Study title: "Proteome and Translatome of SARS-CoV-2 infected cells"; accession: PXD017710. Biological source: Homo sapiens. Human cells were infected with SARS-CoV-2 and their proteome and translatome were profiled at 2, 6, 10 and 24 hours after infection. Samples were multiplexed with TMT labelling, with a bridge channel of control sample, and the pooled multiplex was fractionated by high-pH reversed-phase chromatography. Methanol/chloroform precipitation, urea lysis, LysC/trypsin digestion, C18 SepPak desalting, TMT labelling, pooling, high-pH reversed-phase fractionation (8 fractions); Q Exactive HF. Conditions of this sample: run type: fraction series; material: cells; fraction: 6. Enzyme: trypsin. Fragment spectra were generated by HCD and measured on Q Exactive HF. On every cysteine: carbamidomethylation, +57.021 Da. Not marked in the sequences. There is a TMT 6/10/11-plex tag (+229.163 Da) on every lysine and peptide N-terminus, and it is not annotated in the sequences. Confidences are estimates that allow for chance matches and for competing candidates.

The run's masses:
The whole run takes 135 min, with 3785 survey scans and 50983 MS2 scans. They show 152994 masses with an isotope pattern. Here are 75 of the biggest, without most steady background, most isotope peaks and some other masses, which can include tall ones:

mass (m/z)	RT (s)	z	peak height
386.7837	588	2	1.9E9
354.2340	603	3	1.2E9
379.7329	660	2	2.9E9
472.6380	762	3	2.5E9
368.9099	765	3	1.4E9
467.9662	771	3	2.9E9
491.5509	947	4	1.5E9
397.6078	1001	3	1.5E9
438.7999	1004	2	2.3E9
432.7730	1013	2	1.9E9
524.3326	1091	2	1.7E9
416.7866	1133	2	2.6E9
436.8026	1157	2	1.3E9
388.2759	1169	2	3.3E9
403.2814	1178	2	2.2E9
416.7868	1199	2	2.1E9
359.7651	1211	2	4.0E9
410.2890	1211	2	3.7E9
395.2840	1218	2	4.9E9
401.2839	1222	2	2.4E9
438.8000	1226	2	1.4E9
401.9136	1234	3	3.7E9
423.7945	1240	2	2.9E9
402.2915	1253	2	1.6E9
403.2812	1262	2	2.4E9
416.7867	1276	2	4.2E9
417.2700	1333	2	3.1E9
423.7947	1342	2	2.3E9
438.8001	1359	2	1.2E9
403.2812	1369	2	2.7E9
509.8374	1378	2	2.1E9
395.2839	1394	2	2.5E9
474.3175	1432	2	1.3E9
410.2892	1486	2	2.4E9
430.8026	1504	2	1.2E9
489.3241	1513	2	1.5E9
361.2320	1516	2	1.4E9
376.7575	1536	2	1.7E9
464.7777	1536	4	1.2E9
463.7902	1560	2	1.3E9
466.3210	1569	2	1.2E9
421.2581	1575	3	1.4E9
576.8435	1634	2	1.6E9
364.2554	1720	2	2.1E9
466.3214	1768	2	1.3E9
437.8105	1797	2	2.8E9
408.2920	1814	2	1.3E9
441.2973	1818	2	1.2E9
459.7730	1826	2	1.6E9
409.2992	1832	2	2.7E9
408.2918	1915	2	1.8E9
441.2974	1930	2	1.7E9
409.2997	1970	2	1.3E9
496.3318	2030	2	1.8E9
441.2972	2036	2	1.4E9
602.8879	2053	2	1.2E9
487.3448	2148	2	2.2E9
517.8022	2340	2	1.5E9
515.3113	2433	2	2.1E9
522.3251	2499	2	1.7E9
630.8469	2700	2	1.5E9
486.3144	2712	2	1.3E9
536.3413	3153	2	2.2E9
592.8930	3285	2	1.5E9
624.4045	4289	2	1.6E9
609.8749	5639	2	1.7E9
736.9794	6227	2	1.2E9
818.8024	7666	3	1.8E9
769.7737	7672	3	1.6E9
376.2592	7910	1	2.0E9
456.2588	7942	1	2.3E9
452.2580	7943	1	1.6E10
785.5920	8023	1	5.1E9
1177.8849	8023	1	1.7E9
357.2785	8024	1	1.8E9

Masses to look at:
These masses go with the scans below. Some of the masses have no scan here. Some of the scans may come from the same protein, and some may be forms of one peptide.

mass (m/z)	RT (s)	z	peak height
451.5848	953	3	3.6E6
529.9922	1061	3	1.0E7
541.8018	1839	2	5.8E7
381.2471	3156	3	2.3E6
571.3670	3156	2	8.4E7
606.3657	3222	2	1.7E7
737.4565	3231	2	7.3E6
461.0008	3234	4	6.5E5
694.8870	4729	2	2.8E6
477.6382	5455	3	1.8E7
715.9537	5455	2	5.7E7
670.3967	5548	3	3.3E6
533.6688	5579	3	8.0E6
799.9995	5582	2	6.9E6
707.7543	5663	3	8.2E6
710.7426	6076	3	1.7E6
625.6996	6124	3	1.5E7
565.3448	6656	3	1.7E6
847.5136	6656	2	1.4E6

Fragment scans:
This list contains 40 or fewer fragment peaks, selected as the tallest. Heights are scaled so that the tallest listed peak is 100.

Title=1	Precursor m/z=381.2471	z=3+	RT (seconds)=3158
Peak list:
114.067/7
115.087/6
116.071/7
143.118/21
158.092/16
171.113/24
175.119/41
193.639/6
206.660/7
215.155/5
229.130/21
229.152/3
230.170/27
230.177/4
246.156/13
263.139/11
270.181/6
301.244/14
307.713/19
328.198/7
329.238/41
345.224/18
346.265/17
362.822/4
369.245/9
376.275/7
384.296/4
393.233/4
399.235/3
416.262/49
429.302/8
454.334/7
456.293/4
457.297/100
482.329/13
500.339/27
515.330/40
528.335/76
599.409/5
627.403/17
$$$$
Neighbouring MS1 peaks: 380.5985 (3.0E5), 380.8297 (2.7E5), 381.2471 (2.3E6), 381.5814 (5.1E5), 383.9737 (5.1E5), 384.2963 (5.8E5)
Best match: VQAVVAVAR (99%)
Protein: Spectrin beta chain, non-erythrocytic 1 (SPTBN1, Q01082)
Identified fragments: 175.119 is y1, 246.156 is y2, 345.224 is y3, 416.262 is y4, 515.330 is y5, 229.152 is y7^3, 329.238 is b1, 457.297 is b2, 528.335 is b3, 627.403 is b4, 158.092 is y1-17, 229.130 is y2-17, 328.198 is y3-17, 399.235 is y4-17, 301.244 is a1, 429.302 is a2, 500.339 is a3, 599.409 is a4, 143.118 is internal-AV-28, 171.113 is internal-AV, 270.181 is internal-AVV, 230.170 is tag ion

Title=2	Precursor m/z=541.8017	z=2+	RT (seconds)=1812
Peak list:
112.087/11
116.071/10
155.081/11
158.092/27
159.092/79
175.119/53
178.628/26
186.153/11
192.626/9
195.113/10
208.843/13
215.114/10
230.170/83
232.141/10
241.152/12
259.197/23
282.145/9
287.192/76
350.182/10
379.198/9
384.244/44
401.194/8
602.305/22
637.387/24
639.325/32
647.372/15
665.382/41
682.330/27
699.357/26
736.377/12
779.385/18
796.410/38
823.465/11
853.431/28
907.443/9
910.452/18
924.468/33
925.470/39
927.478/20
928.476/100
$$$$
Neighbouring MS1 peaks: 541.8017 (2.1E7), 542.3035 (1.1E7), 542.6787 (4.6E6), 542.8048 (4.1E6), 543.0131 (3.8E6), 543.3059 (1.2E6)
Best match: GPPPSWGR (99%)
Protein: Serine/arginine-rich splicing factor 3 (SRSF3, P84103)
Identified fragments: 175.119 is y1, 232.141 is y2, 602.305 is y5, 699.357 is y6, 350.182 is y6^2, 796.410 is y7, 287.192 is b1, 384.244 is b2, 665.382 is b5, 158.092 is y1-17, 215.114 is y2-17, 401.194 is y3-17, 682.330 is y6-17, 779.385 is y7-17, 647.372 is b5-18, 259.197 is a1, 637.387 is a5, 195.113 is internal-PP, 282.145 is internal-PPS, 379.198 is internal-PPPS, 112.087 is R-17 immonium, 159.092 is W immonium, 230.170 is tag ion

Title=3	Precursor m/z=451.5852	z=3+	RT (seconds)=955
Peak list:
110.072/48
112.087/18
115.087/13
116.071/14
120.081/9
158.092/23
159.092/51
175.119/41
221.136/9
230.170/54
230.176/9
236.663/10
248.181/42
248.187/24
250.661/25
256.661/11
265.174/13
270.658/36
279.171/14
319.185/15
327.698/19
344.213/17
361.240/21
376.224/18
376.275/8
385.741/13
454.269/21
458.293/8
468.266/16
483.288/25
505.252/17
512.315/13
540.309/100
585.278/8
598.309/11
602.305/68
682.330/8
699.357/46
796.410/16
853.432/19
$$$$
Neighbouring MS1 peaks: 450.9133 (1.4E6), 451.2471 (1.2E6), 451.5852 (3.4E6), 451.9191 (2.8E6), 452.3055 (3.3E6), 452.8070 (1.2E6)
Compared with scan 2, this peptide measures about 270.14 Da heavier. Shared peaks include that scan's y1, y5, y6 and y7.
Best match: NRGPPPSWGR (99%)
Protein: Serine/arginine-rich splicing factor 3 (SRSF3, P84103)
Identified fragments: 175.119 is y1, 505.252 is y4, 602.305 is y5, 699.357 is y6, 796.410 is y7, 853.432 is y8, 344.213 is b1, 250.661 is b2^2, 279.171 is b3^2, 327.698 is b4^2, 376.224 is b5^2, 468.266 is b7^2, 158.092 is y1-17, 585.278 is y5-17, 682.330 is y6-17, 483.288 is b2-17, 540.309 is b3-17, 270.658 is b3-17^2, 319.185 is b4-17^2, 112.087 is R-17 immonium, 159.092 is W immonium, 230.170 is tag ion

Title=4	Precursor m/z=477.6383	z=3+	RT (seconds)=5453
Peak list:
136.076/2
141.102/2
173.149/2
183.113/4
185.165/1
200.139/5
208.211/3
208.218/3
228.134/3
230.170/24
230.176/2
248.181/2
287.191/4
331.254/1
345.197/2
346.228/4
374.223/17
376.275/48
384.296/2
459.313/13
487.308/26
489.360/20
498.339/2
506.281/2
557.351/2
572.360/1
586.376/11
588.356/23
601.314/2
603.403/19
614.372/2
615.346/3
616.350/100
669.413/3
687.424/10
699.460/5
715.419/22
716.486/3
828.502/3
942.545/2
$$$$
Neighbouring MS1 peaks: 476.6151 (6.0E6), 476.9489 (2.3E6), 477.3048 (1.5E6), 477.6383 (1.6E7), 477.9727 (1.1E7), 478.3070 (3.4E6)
Best match: GSLEVLNLK (99%)
Protein: Ribosome maturation protein SBDS (SBDS, Q9Y3A5)
Identified fragments: 376.275 is y1, 489.360 is y2, 603.403 is y3, 716.486 is y4, 287.191 is b1, 374.223 is b2, 487.308 is b3, 616.350 is b4, 715.419 is b5, 828.502 is b6, 942.545 is b7, 586.376 is y3-17, 699.460 is y4-17, 346.228 is a2, 459.313 is a3, 588.356 is a4, 687.424 is a5, 200.139 is internal-LN-28, 228.134 is internal-LN, 230.170 is tag ion

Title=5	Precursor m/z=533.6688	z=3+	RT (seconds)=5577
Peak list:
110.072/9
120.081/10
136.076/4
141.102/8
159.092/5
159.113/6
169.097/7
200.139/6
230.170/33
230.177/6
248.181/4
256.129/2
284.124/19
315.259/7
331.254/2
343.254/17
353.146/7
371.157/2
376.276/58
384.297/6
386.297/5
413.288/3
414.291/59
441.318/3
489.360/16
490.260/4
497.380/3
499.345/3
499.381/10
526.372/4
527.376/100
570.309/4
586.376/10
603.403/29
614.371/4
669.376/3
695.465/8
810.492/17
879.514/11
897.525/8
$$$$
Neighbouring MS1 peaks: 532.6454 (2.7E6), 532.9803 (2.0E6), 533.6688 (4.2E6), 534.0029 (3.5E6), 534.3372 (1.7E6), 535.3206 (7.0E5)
Best match: LALPADSVNIK (99%)
Protein: Cullin-5 (CUL5, Q93034)
Identified fragments: 376.276 is y1, 489.360 is y2, 603.403 is y3, 343.254 is b1, 414.291 is b2, 527.376 is b3, 695.465 is b5, 810.492 is b6, 897.525 is b7, 586.376 is y3-17, 879.514 is b7-18, 315.259 is a1, 386.297 is a2, 499.381 is a3, 141.102 is internal-PA-28, 169.097 is internal-PA, 284.124 is internal-PAD, 371.157 is internal-PADS, 230.170 is tag ion

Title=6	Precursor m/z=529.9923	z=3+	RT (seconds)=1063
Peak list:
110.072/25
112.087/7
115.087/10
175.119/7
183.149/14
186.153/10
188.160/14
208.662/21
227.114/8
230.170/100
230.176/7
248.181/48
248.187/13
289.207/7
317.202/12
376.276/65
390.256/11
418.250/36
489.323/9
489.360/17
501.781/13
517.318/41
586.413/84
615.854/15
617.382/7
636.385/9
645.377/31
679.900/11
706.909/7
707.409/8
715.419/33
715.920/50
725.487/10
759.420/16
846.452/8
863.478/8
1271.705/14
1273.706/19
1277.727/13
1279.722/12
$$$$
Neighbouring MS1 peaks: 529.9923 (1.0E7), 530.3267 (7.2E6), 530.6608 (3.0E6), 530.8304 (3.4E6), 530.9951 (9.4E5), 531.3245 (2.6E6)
Best match: STVQNSRPIK (99%)
Protein: DnaJ homolog subfamily C member 1 (DNAJC1, Q96KC8)
Identified fragments: 376.276 is y1, 489.360 is y2, 586.413 is y3, 636.385 is y9^2, 317.202 is b1, 418.250 is b2, 517.318 is b3, 645.377 is b4, 759.420 is b5, 846.452 is b6, 501.781 is b7^2, 725.487 is y4-17, 289.207 is a1, 390.256 is a2, 489.323 is a3, 617.382 is a4, 112.087 is R-17 immonium, 230.170 is tag ion

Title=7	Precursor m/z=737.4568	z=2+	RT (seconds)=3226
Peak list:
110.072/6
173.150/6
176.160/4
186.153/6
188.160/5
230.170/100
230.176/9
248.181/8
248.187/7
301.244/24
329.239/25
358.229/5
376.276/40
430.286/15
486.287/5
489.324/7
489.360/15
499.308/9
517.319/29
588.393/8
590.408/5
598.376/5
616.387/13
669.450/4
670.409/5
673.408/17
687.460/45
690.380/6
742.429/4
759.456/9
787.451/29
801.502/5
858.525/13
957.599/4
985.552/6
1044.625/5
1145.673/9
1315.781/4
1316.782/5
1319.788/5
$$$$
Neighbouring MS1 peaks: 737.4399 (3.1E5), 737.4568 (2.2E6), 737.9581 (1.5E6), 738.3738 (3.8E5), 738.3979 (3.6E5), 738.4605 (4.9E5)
Best match: VTSVGNPTIK (99%)
Protein: Isoform 1 of Rho guanine nucleotide exchange factor 7 (ARHGEF7, Q14155-1) (or a close relative)
Identified fragments: 376.276 is y1, 489.360 is y2, 590.408 is y3, 687.460 is y4, 801.502 is y5, 858.525 is y6, 957.599 is y7, 1044.625 is y8, 1145.673 is y9, 329.239 is b1, 430.286 is b2, 517.319 is b3, 616.387 is b4, 673.408 is b5, 787.451 is b6, 985.552 is b8, 669.450 is y4-18, 499.308 is b3-18, 598.376 is b4-18, 301.244 is a1, 489.324 is a3, 588.393 is a4, 759.456 is a6, 230.170 is tag ion

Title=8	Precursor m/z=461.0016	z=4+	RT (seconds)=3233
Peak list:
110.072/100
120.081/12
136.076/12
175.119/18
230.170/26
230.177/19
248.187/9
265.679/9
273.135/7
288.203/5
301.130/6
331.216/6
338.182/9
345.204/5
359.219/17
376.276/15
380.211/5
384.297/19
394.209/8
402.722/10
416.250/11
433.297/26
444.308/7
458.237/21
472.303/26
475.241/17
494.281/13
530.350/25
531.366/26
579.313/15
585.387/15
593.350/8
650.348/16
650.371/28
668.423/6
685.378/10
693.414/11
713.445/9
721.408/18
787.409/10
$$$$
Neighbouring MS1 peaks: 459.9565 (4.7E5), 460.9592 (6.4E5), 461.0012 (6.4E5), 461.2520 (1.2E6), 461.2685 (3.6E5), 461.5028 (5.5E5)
Best match: WYAHQLQPIHYR (99%)
Protein: MAP kinase-activating death domain protein (MADD, Q8WXG6)
Identified fragments: 175.119 is y1, 338.182 is y2, 475.241 is y3, 685.378 is y5, 416.250 is b1, 579.313 is b2, 650.348 is b3, 787.409 is b4, 394.209 is b4^2, 458.237 is b5^2, 110.072 is H immonium, 136.076 is Y immonium, 230.170 is tag ion
Likely interfering peptide: TYVGAMPGK [z=3] - 376.276 is y1, 433.297 is y2, 494.281 is b2, 530.350 is y3, 593.350 is b3, 650.371 is b4, 721.408 is b5

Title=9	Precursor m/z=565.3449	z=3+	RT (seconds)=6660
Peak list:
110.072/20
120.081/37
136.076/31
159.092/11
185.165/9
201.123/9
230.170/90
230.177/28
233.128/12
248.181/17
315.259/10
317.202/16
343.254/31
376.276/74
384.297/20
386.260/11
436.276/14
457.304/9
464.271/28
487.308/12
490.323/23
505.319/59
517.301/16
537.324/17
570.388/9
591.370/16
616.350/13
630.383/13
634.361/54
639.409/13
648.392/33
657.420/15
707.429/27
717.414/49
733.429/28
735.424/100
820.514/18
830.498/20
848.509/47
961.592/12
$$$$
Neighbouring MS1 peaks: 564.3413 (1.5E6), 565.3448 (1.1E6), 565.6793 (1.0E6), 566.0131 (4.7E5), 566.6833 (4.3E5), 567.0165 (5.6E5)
Best match: IFTGSLLVEEK (99%)
Protein: MAP kinase-activating death domain protein (MADD, Q8WXG6)
Identified fragments: 376.276 is y1, 505.319 is y2, 634.361 is y3, 733.429 is y4, 343.254 is b1, 490.323 is b2, 591.370 is b3, 648.392 is b4, 735.424 is b5, 848.509 is b6, 961.592 is b7, 487.308 is y2-18, 616.350 is y3-18, 630.383 is b4-18, 717.414 is b5-18, 830.498 is b6-18, 315.259 is a1, 707.429 is a5, 820.514 is a6, 201.123 is internal-SL, 120.081 is F immonium, 230.170 is tag ion

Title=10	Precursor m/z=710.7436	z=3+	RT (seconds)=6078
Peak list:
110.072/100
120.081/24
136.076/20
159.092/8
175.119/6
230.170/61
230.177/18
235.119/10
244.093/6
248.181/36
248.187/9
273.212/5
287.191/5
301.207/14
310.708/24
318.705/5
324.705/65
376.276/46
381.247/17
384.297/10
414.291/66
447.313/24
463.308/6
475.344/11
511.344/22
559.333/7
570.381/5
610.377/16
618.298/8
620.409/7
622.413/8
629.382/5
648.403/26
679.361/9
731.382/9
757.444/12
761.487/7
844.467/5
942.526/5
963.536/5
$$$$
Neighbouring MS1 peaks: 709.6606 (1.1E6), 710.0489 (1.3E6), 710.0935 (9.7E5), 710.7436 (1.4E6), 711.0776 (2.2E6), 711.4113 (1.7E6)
Best match: ALPHLIQDAGQFYAK (99%)
Protein: DnaJ homolog subfamily C member 1 (DNAJC1, Q96KC8)
Identified fragments: 376.276 is y1, 447.313 is y2, 610.377 is y3, 757.444 is y4, 942.526 is y6, 301.207 is b1, 414.291 is b2, 511.344 is b3, 648.403 is b4, 324.705 is b4^2, 761.487 is b5, 381.247 is b5^2, 559.333 is b8^2, 273.212 is a1, 620.409 is a4, 235.119 is internal-PH, 244.093 is internal-QD, 110.072 is H immonium, 120.081 is F immonium, 136.076 is Y immonium, 230.170 is tag ion

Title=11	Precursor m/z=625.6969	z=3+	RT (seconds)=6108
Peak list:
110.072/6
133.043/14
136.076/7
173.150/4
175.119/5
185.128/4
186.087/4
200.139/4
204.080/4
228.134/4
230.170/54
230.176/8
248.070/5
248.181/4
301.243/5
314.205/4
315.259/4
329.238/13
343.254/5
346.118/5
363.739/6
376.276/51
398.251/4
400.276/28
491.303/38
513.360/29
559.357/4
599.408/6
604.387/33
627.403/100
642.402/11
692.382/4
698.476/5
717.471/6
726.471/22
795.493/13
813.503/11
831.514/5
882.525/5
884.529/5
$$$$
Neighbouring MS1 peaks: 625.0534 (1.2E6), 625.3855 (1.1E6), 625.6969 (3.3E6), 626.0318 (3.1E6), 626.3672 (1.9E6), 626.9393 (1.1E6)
Best match: VALNVSCANLLDK (99%)
Protein: Copine-3 (CPNE3, O75131)
Identified fragments: 376.276 is y1, 491.303 is y2, 604.387 is y3, 717.471 is y4, 831.514 is y5, 329.238 is b1, 400.276 is b2, 513.360 is b3, 627.403 is b4, 726.471 is b5, 813.503 is b6, 795.493 is b6-18, 301.243 is a1, 599.408 is a4, 698.476 is a5, 185.128 is internal-AL, 186.087 is internal-AN, 200.139 is internal-LN-28, 228.134 is internal-LN, 248.070 is internal-SC, 346.118 is internal-CAN, 133.043 is C(cam) immonium, 230.170 is tag ion

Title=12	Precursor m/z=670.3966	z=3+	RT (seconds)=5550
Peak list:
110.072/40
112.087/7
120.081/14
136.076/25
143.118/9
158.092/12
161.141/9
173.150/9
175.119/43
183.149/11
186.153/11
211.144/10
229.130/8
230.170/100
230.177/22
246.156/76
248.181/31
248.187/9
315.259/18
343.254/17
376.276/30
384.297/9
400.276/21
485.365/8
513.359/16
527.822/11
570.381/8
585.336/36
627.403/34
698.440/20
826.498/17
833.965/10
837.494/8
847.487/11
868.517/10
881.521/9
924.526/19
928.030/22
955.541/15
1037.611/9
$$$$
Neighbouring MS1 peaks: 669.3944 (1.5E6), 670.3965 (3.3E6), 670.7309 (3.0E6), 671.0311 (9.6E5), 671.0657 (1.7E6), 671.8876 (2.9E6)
Best match: LGIGGAQELSLRPLEAR (99%)
Protein: Phostensin (PPP1R18, Q6NYC8)
Identified fragments: 175.119 is y1, 246.156 is y2, 585.336 is y5, 527.822 is y9^2, 833.965 is y16^2, 343.254 is b1, 400.276 is b2, 513.359 is b3, 570.381 is b4, 627.403 is b5, 698.440 is b6, 826.498 is b7, 955.541 is b8, 158.092 is y1-17, 229.130 is y2-17, 837.494 is y7-17, 924.526 is y8-17, 1037.611 is y9-17, 315.259 is a1, 485.365 is a3, 183.149 is internal-PL-28, 211.144 is internal-PL, 112.087 is R-17 immonium, 230.170 is tag ion

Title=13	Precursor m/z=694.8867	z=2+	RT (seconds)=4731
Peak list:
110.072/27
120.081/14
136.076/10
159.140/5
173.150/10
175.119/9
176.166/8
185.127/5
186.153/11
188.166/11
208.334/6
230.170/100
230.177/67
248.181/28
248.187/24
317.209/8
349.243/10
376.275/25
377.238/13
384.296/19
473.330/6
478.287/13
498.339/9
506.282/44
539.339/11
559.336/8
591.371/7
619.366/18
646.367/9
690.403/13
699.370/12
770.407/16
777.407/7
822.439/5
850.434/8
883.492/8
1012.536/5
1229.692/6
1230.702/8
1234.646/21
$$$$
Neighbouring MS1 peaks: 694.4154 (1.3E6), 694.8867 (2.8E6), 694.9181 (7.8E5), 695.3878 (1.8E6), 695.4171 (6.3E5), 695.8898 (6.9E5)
Best match: FEIACYK (99%)
Protein: Ribosome maturation protein SBDS (SBDS, Q9Y3A5)
Identified fragments: 376.275 is y1, 539.339 is y2, 699.370 is y3, 770.407 is y4, 883.492 is y5, 1012.536 is y6, 377.238 is b1, 506.282 is b2, 619.366 is b3, 690.403 is b4, 850.434 is b5, 349.243 is a1, 478.287 is a2, 591.371 is a3, 822.439 is a5, 120.081 is F immonium, 136.076 is Y immonium, 230.170 is tag ion

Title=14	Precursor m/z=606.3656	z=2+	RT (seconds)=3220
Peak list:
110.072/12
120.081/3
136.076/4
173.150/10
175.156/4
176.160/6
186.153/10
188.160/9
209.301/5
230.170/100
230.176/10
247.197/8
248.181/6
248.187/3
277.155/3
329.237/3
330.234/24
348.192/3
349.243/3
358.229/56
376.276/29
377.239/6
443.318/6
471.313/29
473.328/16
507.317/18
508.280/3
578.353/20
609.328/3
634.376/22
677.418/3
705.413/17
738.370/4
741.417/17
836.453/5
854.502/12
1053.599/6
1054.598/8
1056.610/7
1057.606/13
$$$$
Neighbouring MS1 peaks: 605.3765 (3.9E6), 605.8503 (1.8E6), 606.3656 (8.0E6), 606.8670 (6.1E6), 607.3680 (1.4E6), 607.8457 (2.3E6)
Best match: GALM[+15.9949]FAK (80%); alternatively none of these (20%)
Protein: Synaptopodin-2 (SYNPO2, Q9UMS6), if the peptide is right
Identified fragments: 376.276 is y1, 741.417 is y4, 854.502 is y5, 358.229 is b2, 471.313 is b3, 836.453 is b6, 677.418 is y4-64, 330.234 is a2, 443.318 is a3, 120.081 is F immonium, 230.170 is tag ion

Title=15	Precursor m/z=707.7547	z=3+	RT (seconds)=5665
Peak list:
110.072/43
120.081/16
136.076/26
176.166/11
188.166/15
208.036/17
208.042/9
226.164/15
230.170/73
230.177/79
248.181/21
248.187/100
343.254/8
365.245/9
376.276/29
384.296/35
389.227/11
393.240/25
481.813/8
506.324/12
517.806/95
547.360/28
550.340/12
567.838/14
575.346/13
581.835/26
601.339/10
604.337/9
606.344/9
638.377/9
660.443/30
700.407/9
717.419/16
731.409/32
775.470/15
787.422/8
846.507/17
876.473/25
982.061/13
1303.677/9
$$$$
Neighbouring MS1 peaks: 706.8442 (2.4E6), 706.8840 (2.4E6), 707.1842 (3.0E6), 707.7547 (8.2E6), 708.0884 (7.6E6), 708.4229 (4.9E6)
Best match: unassigned

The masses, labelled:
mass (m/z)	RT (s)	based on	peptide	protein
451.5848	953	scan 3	NRGPPPSWGR	SRSF3
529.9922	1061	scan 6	STVQNSRPIK	DNAJC1
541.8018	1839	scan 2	GPPPSWGR	SRSF3
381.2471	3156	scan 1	VQAVVAVAR	SPTBN1
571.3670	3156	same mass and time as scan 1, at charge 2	VQAVVAVAR	SPTBN1
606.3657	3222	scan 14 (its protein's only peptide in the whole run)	GALM[+15.9949]FAK (uncertain)	SYNPO2, if the peptide is right (rests on one peptide)
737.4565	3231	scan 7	VTSVGNPTIK	ARHGEF7 (or a close relative)
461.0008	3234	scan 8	WYAHQLQPIHYR	MADD
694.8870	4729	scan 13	FEIACYK	SBDS
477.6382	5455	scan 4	GSLEVLNLK	SBDS
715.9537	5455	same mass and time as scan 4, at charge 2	GSLEVLNLK	SBDS
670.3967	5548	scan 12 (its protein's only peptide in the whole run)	LGIGGAQELSLRPLEAR	PPP1R18 (rests on one peptide)
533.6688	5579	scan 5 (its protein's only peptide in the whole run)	LALPADSVNIK	CUL5 (rests on one peptide)
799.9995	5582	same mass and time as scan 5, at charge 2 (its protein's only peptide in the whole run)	LALPADSVNIK	CUL5 (rests on one peptide)
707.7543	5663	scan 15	unknown	-
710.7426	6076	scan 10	ALPHLIQDAGQFYAK	DNAJC1
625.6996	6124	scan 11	VALNVSCANLLDK	CPNE3
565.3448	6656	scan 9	IFTGSLLVEEK	MADD
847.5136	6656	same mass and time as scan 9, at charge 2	IFTGSLLVEEK	MADD

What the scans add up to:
- Scans 2 and 3: 2 peptides of Serine/arginine-rich splicing factor 3 (SRSF3, P84103). These scans cover residues 89-98 of its 164 residues.
- Scans 4 and 13: 2 peptides of Ribosome maturation protein SBDS (SBDS, Q9Y3A5). These scans cover residues 27-33 and 232-240 of its 250 residues.
- Scans 6 and 10: 2 peptides of DnaJ homolog subfamily C member 1 (DNAJC1, Q96KC8). These scans cover residues 237-251 and 392-401 of its 554 residues.
- Scans 8 and 9: 2 peptides of MAP kinase-activating death domain protein (MADD, Q8WXG6). These scans cover residues 226-236 and 582-593 of its 1647 residues.